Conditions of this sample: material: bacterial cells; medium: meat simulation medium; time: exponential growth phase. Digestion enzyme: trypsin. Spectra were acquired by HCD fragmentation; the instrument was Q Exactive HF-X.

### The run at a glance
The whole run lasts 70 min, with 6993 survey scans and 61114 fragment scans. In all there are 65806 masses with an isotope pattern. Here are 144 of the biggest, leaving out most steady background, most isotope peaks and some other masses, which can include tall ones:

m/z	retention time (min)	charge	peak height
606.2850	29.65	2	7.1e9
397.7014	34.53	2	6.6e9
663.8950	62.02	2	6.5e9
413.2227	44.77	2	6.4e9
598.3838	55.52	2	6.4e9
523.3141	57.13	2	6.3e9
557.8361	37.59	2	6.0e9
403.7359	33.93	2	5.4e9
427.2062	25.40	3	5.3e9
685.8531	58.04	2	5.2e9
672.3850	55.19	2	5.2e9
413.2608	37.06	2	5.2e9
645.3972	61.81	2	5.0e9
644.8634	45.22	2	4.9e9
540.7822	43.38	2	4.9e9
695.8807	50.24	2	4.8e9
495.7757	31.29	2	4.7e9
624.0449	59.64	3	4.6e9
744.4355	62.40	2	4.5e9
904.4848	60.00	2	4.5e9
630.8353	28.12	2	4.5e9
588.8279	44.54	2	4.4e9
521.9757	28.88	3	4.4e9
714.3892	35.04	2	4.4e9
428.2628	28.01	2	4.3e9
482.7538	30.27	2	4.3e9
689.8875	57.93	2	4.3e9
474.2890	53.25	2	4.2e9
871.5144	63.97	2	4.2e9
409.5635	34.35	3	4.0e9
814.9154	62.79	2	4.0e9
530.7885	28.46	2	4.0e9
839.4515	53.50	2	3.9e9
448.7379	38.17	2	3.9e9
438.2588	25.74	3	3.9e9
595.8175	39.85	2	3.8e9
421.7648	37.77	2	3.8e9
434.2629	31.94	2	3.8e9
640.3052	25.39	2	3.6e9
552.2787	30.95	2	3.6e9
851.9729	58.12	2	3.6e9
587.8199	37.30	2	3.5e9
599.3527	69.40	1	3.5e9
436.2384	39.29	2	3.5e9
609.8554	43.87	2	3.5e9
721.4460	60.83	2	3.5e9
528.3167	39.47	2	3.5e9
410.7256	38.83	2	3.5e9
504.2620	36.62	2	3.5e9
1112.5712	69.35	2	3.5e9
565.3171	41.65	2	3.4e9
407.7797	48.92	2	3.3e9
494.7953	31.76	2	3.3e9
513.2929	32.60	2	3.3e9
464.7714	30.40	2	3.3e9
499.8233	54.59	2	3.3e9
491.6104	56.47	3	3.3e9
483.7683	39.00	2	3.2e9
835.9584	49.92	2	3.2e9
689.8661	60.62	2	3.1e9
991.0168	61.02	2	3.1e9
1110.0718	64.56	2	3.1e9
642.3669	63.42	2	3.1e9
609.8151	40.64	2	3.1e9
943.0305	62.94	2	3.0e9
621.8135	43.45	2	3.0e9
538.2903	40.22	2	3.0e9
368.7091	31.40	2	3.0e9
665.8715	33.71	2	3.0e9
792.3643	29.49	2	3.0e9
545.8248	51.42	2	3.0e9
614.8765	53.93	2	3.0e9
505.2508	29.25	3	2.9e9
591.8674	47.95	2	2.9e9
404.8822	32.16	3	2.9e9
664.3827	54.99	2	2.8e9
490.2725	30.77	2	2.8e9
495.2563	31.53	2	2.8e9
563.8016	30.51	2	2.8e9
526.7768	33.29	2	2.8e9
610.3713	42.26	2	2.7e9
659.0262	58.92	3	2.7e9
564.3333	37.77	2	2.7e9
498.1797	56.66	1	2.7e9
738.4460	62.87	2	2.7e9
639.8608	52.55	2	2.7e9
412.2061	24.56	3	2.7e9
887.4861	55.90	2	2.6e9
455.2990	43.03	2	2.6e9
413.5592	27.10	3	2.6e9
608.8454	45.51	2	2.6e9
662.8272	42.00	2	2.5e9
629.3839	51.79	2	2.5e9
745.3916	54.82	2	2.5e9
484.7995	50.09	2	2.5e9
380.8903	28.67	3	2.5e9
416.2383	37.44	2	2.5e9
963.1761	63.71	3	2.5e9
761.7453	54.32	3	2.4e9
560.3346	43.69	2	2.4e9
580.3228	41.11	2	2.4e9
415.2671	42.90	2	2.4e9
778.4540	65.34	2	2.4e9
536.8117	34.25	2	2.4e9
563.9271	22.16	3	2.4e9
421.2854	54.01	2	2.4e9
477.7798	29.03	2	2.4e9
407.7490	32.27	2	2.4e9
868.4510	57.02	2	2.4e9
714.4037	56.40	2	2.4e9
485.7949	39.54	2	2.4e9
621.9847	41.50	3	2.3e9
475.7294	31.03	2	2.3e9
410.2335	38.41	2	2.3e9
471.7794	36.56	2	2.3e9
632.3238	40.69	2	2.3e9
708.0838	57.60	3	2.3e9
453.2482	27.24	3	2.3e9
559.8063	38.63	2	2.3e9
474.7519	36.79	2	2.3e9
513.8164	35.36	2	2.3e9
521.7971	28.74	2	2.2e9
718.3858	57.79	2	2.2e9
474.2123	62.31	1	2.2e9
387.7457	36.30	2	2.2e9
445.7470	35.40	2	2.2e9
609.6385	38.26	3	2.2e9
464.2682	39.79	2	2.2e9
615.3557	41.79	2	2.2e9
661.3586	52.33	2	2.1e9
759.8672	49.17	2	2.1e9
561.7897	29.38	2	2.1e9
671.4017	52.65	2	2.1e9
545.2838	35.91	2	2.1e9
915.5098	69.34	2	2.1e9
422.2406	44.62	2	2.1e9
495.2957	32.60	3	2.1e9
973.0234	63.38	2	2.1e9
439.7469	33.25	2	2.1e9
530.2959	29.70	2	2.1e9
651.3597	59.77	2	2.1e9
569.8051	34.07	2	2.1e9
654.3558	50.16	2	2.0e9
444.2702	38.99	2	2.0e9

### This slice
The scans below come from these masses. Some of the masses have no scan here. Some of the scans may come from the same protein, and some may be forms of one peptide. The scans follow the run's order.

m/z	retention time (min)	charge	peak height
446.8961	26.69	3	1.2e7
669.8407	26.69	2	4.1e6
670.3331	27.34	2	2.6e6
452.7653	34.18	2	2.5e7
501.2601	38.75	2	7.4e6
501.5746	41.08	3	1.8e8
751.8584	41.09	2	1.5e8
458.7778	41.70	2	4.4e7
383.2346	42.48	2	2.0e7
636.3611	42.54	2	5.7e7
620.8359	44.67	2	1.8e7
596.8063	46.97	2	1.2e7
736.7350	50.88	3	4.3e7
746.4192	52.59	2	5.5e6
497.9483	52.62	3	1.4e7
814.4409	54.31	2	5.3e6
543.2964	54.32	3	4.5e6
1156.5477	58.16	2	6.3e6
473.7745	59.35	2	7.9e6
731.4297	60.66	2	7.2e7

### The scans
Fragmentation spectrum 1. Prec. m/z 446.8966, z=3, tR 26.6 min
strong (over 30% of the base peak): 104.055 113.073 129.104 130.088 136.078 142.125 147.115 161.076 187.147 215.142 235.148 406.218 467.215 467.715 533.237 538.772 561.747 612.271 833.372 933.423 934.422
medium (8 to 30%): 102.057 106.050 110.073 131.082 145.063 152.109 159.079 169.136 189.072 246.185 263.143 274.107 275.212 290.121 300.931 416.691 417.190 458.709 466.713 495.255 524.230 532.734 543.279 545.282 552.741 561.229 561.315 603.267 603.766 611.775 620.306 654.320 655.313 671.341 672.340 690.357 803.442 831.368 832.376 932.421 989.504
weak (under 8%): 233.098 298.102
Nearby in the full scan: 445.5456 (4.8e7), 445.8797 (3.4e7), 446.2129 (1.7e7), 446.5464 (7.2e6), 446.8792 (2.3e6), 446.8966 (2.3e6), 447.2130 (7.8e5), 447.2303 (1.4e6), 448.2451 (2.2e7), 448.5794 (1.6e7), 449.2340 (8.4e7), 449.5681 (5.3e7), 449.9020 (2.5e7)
Top hit: VYSGELENGDKK
Conf.: strong
Marked peaks: Y immonium (136.08), y1+ (147.12), y1-H2O+ (129.10), a2+ (235.15), y10++ (538.77), y1-NH3+ (130.09), internal SGE (274.11), y2+ (275.21), b9-NH3+ (932.42), y6+ (690.36), y7+ (803.44), E immonium (102.06), y6-H2O+ (672.34), y11++ (620.31), y9+ (989.50), b2+ (263.14), y9++ (495.26)
Likely interfering peptide: ITGMTC[Carbamidomethyl]QHC[Carbamidomethyl]VK, charge 3, m/z 445.55; its peaks: b2+ (215.14), y2+ (246.19), y3+ (406.22), y4+ (543.28), y5+ (671.34), y6+ (831.37)

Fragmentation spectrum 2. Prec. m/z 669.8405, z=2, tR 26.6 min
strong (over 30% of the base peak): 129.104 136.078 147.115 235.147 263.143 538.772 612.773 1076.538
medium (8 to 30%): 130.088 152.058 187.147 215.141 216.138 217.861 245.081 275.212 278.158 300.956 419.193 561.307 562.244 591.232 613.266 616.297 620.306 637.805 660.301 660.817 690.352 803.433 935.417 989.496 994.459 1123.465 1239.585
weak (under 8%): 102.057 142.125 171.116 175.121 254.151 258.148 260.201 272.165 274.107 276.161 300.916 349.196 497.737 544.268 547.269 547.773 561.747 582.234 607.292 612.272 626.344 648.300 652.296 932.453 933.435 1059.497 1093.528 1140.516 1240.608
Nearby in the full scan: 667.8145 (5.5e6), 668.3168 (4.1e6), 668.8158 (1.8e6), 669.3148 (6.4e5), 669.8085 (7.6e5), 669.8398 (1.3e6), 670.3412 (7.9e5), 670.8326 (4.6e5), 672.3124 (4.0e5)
Same neutral mass as scan 1, at another charge and at about the same time. The peaks in common include that scan's b2+, y1+, y2+, y6+, y7+, y9+, y10++ and y11++.
Top hit: VYSGELENGDKK
Conf.: very strong
Marked peaks: a2+ (235.15), y10+ (1076.54), Y immonium (136.08), y1-H2O+ (129.10), b2+ (263.14), y10++ (538.77), y1+ (147.12), y11++ (620.31), y7+ (803.43), y9+ (989.50), y1-NH3+ (130.09), y2+ (275.21), y6+ (690.35), y5+ (561.31), E immonium (102.06), internal SGE (274.11)

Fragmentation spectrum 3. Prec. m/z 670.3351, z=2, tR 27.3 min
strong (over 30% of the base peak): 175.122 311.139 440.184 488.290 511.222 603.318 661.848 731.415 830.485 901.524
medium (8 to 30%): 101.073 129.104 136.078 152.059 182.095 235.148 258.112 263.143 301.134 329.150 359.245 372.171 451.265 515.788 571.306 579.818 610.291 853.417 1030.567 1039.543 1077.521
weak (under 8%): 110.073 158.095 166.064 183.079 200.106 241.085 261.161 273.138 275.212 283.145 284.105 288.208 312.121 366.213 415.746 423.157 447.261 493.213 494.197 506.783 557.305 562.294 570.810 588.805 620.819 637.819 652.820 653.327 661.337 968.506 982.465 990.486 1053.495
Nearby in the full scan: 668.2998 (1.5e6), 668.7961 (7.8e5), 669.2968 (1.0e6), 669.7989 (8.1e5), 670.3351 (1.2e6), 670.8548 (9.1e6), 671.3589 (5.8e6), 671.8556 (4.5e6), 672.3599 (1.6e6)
Top hit: VYSGELEN[Deamidated]GDKK
Conf.: very weak
Marked peaks: a2+ (235.15), y10+ (1077.52), Y immonium (136.08), y1-H2O+ (129.10), b2+ (263.14), y5+ (562.29), y9+ (990.49), y2+ (275.21), y4+ (447.26)

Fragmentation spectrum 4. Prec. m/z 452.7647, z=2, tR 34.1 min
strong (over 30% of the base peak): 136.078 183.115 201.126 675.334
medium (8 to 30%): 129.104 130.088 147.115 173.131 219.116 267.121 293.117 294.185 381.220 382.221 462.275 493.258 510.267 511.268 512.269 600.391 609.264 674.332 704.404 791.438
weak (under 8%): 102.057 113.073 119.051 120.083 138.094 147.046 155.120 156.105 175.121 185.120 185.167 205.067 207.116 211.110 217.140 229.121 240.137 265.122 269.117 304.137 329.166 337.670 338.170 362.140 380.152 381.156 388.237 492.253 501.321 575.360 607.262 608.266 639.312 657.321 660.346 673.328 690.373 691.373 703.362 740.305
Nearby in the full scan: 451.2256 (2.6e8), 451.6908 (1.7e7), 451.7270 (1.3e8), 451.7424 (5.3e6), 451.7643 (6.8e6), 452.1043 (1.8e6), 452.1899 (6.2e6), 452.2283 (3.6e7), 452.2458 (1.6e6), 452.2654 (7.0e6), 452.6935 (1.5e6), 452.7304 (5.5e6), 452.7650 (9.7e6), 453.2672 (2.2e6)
Top hit: LSEITVSR
Conf.: very strong
Marked peaks: b2-H2O+ (183.12), b2+ (201.13), a2+ (173.13), y7+ (791.44), y4+ (462.28), y6+ (704.40), E immonium (102.06), y5+ (575.36), y1+ (175.12)
Likely interfering peptide: EVYESFK, charge 2, m/z 451.23; its peaks: y1+ (147.12), b2+ (229.12), y2+ (294.19), y3+ (381.22), y4+ (510.27), b5+ (608.27), y5+ (673.33)

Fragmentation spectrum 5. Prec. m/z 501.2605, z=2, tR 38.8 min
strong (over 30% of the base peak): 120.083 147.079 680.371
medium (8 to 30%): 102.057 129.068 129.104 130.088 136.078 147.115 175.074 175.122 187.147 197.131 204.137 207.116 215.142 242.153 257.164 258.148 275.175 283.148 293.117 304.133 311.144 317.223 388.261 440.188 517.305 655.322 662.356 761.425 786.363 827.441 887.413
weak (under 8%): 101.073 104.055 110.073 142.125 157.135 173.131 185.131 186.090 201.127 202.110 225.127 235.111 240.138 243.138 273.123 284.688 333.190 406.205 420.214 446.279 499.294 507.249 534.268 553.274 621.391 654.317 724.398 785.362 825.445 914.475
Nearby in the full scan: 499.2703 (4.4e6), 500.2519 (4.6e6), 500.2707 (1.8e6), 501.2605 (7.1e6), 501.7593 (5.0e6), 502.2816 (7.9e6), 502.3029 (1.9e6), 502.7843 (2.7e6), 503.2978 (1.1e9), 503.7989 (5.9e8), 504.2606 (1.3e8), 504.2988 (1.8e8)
Top hit: SSFYELQK
Conf.: very strong
Marked peaks: F immonium (120.08), y5+ (680.37), a2+ (147.08), y6+ (827.44), y4+ (517.31), b2+ (175.07), y1-H2O+ (129.10), y3+ (388.26), Y immonium (136.08), y1+ (147.12), internal FY-CO (283.15), E immonium (102.06), internal SF-CO (207.12), y2+ (275.18), y2-NH3+ (258.15), y5-H2O+ (662.36), internal YE (293.12), b3-H2O+ (304.13), internal FYE (440.19), y2-H2O+ (257.16), y1-NH3+ (130.09), internal FY (311.14), internal LQ (242.15), y4-H2O+ (499.29), internal YELQ (534.27), internal EL (243.14), internal YEL (406.21), Q immonium (101.07), y7+ (914.48), internal SF (235.11), internal EL-H2O (225.13), internal FYEL (553.27)
Likely interfering peptide: ITMFSSADK, charge 2, m/z 500.25; its peaks: b2+ (215.14), y4+ (420.21), y5+ (507.25), y6+ (654.32), y7+ (785.36)

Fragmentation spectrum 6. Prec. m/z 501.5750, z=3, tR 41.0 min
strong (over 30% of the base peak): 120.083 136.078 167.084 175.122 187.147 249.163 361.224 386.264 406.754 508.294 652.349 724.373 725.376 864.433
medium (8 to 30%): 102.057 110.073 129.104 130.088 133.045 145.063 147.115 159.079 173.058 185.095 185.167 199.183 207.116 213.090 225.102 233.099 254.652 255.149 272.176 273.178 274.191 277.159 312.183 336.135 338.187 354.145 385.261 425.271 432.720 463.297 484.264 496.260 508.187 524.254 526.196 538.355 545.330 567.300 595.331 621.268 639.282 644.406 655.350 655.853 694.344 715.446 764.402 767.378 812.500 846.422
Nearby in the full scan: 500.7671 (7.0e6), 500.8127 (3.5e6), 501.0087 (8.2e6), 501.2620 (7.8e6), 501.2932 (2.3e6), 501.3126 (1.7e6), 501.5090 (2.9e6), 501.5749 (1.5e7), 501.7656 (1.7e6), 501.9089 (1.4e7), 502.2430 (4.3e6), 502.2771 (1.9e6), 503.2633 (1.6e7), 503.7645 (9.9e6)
Top hit: [Gln->pyro-Glu]-QFYKADKDYGER
Conf.: strong
Marked peaks: F immonium (120.08), b7+ (864.43), Y immonium (136.08), y1+ (175.12), y5+ (639.28), y6+ (767.38), b7++ (432.72), E immonium (102.06), y4+ (524.25), y5-H2O+ (621.27), b7-H2O+ (846.42)

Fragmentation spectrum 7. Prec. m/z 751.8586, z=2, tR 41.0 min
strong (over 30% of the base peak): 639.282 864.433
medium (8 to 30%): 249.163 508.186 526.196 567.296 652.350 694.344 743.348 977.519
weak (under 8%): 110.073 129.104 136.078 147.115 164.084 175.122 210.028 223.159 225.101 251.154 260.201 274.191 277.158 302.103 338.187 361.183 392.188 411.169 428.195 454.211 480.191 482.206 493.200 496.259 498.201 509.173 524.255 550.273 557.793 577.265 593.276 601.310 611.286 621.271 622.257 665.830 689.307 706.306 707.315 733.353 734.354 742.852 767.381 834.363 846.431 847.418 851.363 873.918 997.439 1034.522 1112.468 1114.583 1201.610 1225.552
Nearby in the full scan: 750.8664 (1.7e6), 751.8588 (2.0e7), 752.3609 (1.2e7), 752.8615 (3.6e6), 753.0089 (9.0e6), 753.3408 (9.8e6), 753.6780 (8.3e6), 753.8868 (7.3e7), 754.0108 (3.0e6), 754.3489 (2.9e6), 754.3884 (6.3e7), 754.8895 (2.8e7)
Top hit: IYLDYQETDGER picked at isotope +1
Conf.: strong
Marked peaks: p-NH3++ 13C (743.35), a2+ (249.16), p-NH3++ (742.85), b2+ (277.16), y1+ (175.12), Y immonium (136.08), y9+ (1112.47), y6+ 13C (707.32), y10+ (1225.55), y8+ (997.44), y7+ (834.36), y3+ (361.18), y6+ (706.31), y5+ (577.27)
Likely interfering peptide: [Gln->pyro-Glu]-QFYKADKDYGER, charge 2, m/z 751.85; its peaks: y4+ (524.26), b4+ (550.27), y5+ (639.28), y6+ (767.38), b7+ (864.43)

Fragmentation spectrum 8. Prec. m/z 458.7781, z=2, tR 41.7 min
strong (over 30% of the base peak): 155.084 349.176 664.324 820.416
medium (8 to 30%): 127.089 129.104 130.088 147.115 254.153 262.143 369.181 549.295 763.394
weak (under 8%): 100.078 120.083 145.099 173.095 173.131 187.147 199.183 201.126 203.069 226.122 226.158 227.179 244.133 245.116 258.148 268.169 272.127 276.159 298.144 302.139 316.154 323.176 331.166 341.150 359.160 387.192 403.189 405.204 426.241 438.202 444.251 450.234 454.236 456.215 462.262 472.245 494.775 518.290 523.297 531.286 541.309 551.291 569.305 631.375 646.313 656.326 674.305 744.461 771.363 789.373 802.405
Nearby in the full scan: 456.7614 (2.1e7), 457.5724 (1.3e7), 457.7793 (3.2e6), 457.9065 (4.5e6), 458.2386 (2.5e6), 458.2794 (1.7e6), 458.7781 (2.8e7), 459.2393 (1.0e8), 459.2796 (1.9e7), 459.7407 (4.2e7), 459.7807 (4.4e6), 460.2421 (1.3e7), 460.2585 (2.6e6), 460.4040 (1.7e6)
Top hit: ATLLLEEK
Conf.: very strong
Marked peaks: b2-H2O+ (155.08), y1+ (147.12), y1-H2O+ (129.10), y1-NH3+ (130.09), y5+ (631.38), y4+ (518.29), y6+ (744.46), a2+ (145.10), b2+ (173.10), b3-H2O+ (268.17), y2+ (276.16), y3-H2O+ (387.19), y3+ (405.20), y2-H2O+ (258.15)

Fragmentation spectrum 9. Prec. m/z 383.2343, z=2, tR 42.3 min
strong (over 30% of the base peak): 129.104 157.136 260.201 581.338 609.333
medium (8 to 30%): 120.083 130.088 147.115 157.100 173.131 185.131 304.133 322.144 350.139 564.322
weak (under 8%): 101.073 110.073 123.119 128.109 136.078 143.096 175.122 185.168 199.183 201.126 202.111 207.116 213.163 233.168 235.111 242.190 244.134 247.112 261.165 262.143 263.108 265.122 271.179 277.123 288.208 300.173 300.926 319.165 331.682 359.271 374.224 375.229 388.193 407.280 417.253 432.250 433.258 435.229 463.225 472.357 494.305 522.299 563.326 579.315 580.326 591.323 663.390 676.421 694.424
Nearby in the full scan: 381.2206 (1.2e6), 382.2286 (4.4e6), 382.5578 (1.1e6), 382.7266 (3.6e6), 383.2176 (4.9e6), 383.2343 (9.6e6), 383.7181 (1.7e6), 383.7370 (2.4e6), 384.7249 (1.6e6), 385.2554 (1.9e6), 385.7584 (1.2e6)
Top hit: ALSSFIK
Conf.: strong
Marked peaks: y1-H2O+ (129.10), a2+ (157.14), y5+ (581.34), y2+ (260.20), internal LS-CO (173.13), y1+ (147.12), F immonium (120.08), internal SSF-H2O (304.13), b2+ (185.13), internal SSF (322.14), y1-NH3+ (130.09), internal LS (201.13), internal SF (235.11), internal SF-CO (207.12), y6+ (694.42), y4+ (494.31), internal LSSF (435.23), y2-H2O+ (242.19), internal FI-CO (233.17), y5-H2O+ (563.33), internal FI (261.17)

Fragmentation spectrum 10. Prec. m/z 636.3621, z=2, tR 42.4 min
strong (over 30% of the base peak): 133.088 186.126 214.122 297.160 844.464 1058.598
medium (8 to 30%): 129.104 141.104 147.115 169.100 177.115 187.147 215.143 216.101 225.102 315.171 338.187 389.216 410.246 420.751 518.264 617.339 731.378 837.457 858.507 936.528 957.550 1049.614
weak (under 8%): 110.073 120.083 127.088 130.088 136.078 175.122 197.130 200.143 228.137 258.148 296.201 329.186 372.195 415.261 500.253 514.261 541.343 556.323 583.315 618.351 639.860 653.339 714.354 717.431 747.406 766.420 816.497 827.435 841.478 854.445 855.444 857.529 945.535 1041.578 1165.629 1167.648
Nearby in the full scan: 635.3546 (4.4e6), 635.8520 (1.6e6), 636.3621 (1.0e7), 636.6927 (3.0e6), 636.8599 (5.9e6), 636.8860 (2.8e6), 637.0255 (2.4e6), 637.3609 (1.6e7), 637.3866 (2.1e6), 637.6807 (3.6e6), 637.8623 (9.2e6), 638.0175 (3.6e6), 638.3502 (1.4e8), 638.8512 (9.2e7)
Top hit: NVTILNVENQK
Conf.: very strong
Marked peaks: a2+ (186.13), y9+ (1058.60), b2+ (214.12), y7+ (844.46), b3-H2O+ (297.16), y6+ (731.38), y8+ (957.55), b4-H2O+ (410.25), y3+ (389.22), y4+ (518.26), b3+ (315.17), internal TI-CO (187.15), y5+ (617.34), internal TI (215.14), y1-H2O+ (129.10), y1+ (147.12), internal LN (228.14), y6-NH3+ (714.35), internal TI-H2O (197.13), y9-NH3+ (1041.58), y7-NH3+ (827.44), y2-NH3+ (258.15), y1-NH3+ (130.09), y3-NH3+ (372.20), y4-H2O+ (500.25), b5+ (541.34), internal LN-CO (200.14)
Likely interfering peptide: SHIVAITFTER, charge 2, m/z 637.36; its peaks: y1+ (175.12), b2+ (225.10), b3+ (338.19), y5+ (653.34), y6+ (766.42), y7+ (837.46), y8+ (936.53), y9+ (1049.61)

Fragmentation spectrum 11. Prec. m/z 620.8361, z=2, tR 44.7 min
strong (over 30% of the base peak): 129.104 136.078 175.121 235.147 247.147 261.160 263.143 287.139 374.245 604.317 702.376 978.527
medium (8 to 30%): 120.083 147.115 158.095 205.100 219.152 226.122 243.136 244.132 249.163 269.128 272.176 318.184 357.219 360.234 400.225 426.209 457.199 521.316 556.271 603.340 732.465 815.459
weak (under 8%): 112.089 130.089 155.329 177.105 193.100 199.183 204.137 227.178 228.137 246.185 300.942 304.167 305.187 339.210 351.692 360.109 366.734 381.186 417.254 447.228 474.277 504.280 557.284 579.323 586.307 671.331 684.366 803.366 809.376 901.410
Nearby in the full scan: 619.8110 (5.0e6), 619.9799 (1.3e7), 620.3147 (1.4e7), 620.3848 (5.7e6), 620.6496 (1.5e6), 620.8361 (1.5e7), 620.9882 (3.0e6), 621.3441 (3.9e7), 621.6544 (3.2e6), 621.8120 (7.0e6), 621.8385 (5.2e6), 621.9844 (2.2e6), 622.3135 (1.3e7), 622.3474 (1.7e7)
Top hit: YVYLPTEEVK
Conf.: very strong
Marked peaks: Y immonium (136.08), a2+ (235.15), y6+ (702.38), y1-H2O+ (129.10), b2+ (263.14), y8+ (978.53), internal PTEE (457.20), y1+ (147.12), y7+ (815.46), b3+ (426.21), internal PTEEV (556.27), y3-H2O+ (357.22), y6++ (351.69), y1-NH3+ (130.09), y2+ (246.19), y6-H2O+ (684.37)

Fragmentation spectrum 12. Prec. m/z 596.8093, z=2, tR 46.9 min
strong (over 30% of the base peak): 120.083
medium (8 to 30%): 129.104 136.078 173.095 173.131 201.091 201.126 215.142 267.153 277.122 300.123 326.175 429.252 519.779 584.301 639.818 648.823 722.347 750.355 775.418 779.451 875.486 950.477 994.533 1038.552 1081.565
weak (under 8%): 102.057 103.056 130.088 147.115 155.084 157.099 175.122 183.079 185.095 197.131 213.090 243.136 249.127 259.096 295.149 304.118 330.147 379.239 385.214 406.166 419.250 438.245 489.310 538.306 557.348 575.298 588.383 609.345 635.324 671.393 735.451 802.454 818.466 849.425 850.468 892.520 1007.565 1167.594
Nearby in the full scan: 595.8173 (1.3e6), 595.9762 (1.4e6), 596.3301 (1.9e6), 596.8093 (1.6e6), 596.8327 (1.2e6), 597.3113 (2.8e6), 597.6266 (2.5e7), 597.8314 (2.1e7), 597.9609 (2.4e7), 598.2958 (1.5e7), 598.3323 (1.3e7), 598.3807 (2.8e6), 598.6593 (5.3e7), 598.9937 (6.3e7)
Top hit: ELTVDTDIMR
Conf.: strong
Marked peaks: y6+ (750.36), a2+ (215.14), y8+ (950.48), b3-H2O+ (326.18), y5+ (635.32), y7+ (849.43), y1+ (175.12), a1+ (102.06), b2+ (243.14), y3+ (419.25)
Likely interfering peptide: EAFFEEYGFNKPNAK, charge 3, m/z 597.62; its peaks: y1+ (147.12), b2+ (201.09), y4+ (429.25), y5+ (557.35), y6+ (671.39), y7+ (818.47), y8+ (875.49), y9+ (1038.55), y10+ (1167.59)

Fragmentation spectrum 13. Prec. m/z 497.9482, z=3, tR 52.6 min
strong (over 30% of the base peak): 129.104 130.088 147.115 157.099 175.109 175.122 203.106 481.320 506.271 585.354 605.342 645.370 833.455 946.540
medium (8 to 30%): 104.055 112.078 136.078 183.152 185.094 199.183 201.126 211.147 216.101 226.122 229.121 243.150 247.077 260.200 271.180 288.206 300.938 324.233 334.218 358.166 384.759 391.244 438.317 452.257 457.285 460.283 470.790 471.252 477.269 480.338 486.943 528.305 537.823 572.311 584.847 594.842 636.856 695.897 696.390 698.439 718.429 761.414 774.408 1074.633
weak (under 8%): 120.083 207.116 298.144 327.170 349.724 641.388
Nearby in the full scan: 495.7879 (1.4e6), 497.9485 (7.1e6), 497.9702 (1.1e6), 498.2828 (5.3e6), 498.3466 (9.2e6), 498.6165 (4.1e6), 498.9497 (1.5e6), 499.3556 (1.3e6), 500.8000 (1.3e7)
Top hit: TTTNKLDLVDMLK
Conf.: very strong
Marked peaks: y1-NH3+ (130.09), y1-H2O+ (129.10), a2+ (175.11), y7+ (833.46), y4+ (506.27), b2+ (203.11), y1+ (147.12), y8+ (946.54), y5+ (605.34), y11++ (645.37), y3+ (391.24), y2+ (260.20), y6+ (718.43), y9++ (537.82), y12++ (695.90), y10++ (594.84), b2-H2O+ (185.09), M immonium (104.06), y11-NH3++ (636.86), internal TN (216.10), internal NK (243.15), b7+ (774.41), internal TNKL (457.29), internal LD (229.12), internal LD-CO (201.13), internal DM (247.08), y9+ (1074.63)

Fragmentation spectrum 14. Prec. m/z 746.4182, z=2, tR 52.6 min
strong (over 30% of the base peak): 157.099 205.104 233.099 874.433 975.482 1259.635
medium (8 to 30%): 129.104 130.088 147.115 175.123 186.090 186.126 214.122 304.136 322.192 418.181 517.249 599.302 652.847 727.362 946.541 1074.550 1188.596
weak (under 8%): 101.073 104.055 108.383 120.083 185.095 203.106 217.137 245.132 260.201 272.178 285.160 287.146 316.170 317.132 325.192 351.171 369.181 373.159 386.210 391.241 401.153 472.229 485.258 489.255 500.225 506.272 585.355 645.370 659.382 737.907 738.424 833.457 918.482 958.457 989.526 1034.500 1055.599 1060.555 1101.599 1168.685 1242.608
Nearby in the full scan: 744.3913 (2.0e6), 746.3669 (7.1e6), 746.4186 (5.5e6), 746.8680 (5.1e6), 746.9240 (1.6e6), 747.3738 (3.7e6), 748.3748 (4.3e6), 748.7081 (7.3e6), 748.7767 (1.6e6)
Same neutral mass as scan 13, at another charge and at about the same time. The peaks in common include that scan's b2+, y1+, y2+, y3+, y4+, y7+, y8+ and y11++.
Top hit: TTTNKLDLVDMLK
Conf.: strong
Marked peaks: y1+ (147.12), y1-H2O+ (129.10), y8+ (946.54), y1-NH3+ (130.09), M immonium (104.06), y2+ (260.20), y7+ (833.46), y3+ (391.24), y11++ (645.37), b2+ (203.11), p-NH3++ (737.91), b6+ (659.38), y4+ (506.27), b10+ (1101.60), b2-H2O+ (185.10)
Likely interfering peptide: TMANVTFQNYFR, charge 2, m/z 746.37; its peaks: y1+ (175.12), b2+ (233.10), b3+ (304.14), y2+ (322.19), b4+ (418.18), y3+ (485.26), b5+ (517.25), y4+ (599.30), y5+ (727.36), y6+ (874.43), y7+ (975.48), y8+ (1074.55), y9+ (1188.60), y10+ (1259.64)

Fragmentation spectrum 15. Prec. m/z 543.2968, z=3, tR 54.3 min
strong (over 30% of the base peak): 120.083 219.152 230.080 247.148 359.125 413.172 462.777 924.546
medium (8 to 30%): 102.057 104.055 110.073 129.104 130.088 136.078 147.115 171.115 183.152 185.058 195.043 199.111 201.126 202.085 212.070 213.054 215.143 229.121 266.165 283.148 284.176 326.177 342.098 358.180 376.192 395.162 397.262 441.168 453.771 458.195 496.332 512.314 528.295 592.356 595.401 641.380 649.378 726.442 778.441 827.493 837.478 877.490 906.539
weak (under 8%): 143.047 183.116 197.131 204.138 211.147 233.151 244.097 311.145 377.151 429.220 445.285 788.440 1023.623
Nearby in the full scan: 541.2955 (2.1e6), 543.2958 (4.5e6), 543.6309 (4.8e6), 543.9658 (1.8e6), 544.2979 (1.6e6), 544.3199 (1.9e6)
Top hit: DNEVFVPTMVVLHK
Conf.: very strong
Marked peaks: y8++ (462.78), y8+ (924.55), F immonium (120.08), internal VF-CO (219.15), b2+ (230.08), internal VF (247.15), b3+ (359.13), b3-NH3+ (342.10), y6+ (726.44), b2-NH3+ (213.05), y7+ (827.49), y2+ (284.18), internal EV-CO (201.13), b2-H2O+ (212.07), internal EV (229.12), internal PT (199.11), y3+ (397.26), internal EVF (376.19), y5+ (595.40), y1+ (147.12), y4+ (496.33), a2+ (202.09), y1-H2O+ (129.10), internal PT-CO (171.12), y8-H2O++ (453.77), b4+ (458.20), y8-H2O+ (906.54), y9++ (512.31), H immonium (110.07), internal PTMVVL (641.38), M immonium (104.06), E immonium (102.06), y2-H2O+ (266.17), internal PTMVV (528.30), b4-NH3+ (441.17), y1-NH3+ (130.09), internal EVF-H2O (358.18), internal VPTM (429.22), y9+ (1023.62), internal NE (244.10), internal VP (197.13)

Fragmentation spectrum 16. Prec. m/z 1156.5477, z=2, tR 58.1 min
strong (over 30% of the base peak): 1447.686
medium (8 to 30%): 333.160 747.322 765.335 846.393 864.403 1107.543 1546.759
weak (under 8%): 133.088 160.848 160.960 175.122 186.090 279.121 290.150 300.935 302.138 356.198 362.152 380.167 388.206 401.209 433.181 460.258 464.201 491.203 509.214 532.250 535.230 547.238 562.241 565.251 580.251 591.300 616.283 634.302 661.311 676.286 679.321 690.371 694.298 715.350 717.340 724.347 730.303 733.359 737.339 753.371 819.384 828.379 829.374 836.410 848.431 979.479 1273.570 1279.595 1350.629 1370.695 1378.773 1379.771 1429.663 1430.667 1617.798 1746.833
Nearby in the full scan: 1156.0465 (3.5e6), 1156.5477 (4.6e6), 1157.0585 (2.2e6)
Top hit: GQFMTEAVPAGDGAMSAVMGLDR picked at isotope +1
Conf.: very strong
Marked peaks: y15+ (1447.69), b3+ (333.16), y11+ (1107.54), b8-H2O+ (846.39), b8+ (864.40), b7+ (765.34), b7-H2O+ (747.32), y16+ (1546.76), b2+ (186.09), y5+ (591.30), y17+ (1617.80), y4+ (460.26), y13+ (1279.60), y1+ (175.12), internal TEA (302.14), internal MTEA (433.18), b6-H2O+ (676.29), y14+ (1350.63), y6+ (690.37), b6+ (694.30), y15++ (724.35), b5+ (565.25), y15-NH3+ (1430.67), b4+ (464.20), internal FMT (380.17), internal FMTE (509.21), internal TEAV (401.21), y9+ (979.48), internal FM (279.12), a7+ (737.34), y2+ (290.15), y18+ (1746.83), b5-H2O+ (547.24), a8+ (836.41)

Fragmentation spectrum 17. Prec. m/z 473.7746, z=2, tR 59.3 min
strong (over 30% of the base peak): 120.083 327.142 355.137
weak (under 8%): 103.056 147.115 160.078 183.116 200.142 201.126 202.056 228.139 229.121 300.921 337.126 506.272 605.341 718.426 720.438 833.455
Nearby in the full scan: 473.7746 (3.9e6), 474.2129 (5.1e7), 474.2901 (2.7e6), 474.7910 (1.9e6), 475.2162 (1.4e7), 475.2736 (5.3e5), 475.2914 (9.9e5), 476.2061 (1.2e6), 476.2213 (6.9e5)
Compared with scan 14, the neutral mass is about 545.29 Da lighter. Recurring here: scan 14's y1+, y4+ and y7+.
Top hit: LDLVDMLK
Conf.: strong
Marked peaks: y6+ (718.43), y7+ (833.46), b2+ (229.12), a2+ (201.13), y5+ (605.34), y4+ (506.27), y1+ (147.12)

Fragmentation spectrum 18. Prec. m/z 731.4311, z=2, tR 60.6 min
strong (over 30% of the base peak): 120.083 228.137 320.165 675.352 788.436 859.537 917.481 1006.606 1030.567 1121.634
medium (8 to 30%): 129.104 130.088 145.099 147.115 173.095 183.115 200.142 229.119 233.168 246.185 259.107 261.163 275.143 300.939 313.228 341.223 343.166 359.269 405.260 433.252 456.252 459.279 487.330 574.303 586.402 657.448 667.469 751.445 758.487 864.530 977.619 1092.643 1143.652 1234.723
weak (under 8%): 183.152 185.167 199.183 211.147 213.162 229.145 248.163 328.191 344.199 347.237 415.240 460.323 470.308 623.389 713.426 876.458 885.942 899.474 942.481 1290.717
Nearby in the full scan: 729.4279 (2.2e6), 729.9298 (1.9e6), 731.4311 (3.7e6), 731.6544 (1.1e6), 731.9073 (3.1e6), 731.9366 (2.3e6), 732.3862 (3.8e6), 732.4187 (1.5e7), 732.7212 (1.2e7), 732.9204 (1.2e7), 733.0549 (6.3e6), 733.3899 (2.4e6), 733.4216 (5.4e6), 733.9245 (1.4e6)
Top hit: AGVLDFTTAVQLVK
Conf.: very strong
Marked peaks: b3+ (228.14), y10+ (1121.63), y8+ (859.54), F immonium (120.08), y9+ (1006.61), y7+ (758.49), y11+ (1234.72), y1+ (147.12), y4+ (487.33), a4+ (313.23), y5+ (586.40), b5+ (456.25), b4+ (341.22), a3+ (200.14), y1-H2O+ (129.10), y2+ (246.19), y3+ (359.27), y1-NH3+ (130.09), internal VLD (328.19), b9+ (876.46), y4-NH3+ (470.31)
Likely interfering peptide: SGNIDLIQYLVTK, charge 2, m/z 732.42; its peaks: y2+ (248.16), b3+ (259.11), y4+ (460.32), y5+ (623.39), y6+ (751.45), y7+ (864.53), y8+ (977.62), y9+ (1092.64)

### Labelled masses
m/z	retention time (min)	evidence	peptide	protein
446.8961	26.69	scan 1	VYSGELENGDKK	Regulatory protein YycH domain-containing protein (A0A5F0MG99)
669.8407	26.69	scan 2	VYSGELENGDKK	Regulatory protein YycH domain-containing protein (A0A5F0MG99)
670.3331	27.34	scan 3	VYSGELEN[Deamidated]GDKK (only a guess)	Regulatory protein YycH domain-containing protein (A0A5F0MG99), if the peptide is right
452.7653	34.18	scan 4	LSEITVSR	Regulatory protein YycH domain-containing protein (A0A5F0MG99)
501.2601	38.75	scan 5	SSFYELQK	Regulatory protein YycH domain-containing protein (A0A5F0MG99)
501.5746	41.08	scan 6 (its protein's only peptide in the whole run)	[Gln->pyro-Glu]-QFYKADKDYGER	Catalase (A0A1D2LC32) (rests on one peptide)
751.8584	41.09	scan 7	IYLDYQETDGER picked at isotope +1	DUF488 domain-containing protein (A0A4R9CI11)
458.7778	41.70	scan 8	ATLLLEEK	fabD
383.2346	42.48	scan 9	ALSSFIK	fabD
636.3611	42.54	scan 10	NVTILNVENQK	fabD
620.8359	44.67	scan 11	YVYLPTEEVK	Regulatory protein YycH domain-containing protein (A0A5F0MG99)
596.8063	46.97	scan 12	ELTVDTDIMR	Regulatory protein YycH domain-containing protein (A0A5F0MG99)
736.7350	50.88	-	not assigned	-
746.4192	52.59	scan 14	TTTNKLDLVDMLK	Regulatory protein YycH domain-containing protein (A0A5F0MG99)
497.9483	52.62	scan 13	TTTNKLDLVDMLK	Regulatory protein YycH domain-containing protein (A0A5F0MG99)
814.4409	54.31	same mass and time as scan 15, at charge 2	DNEVFVPTMVVLHK	Regulatory protein YycH domain-containing protein (A0A5F0MG99)
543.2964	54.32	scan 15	DNEVFVPTMVVLHK	Regulatory protein YycH domain-containing protein (A0A5F0MG99)
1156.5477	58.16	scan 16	GQFMTEAVPAGDGAMSAVMGLDR picked at isotope +1	fabD
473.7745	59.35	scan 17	LDLVDMLK	Regulatory protein YycH domain-containing protein (A0A5F0MG99)
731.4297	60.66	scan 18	AGVLDFTTAVQLVK	fabD

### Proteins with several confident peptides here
- Scans 1, 2, 4, 5, 11, 12, 13, 14, 15 and 17: 8 peptides of Regulatory protein YycH domain-containing protein (CKN69_02780, A0A5F0MG99). These scans cover residues 45-52, 54-67, 72-81, 168-179, 204-213 and 275-295 of its 445 residues. Scan 3 may belong here too.
- Scans 8, 9, 10, 16 and 18: 5 peptides of Malonyl CoA-acyl carrier protein transacylase (fabD, A0A2R7ZZJ1). These scans cover residues 99-112, 115-137, 176-183, 277-283 and 288-298 of its 312 residues.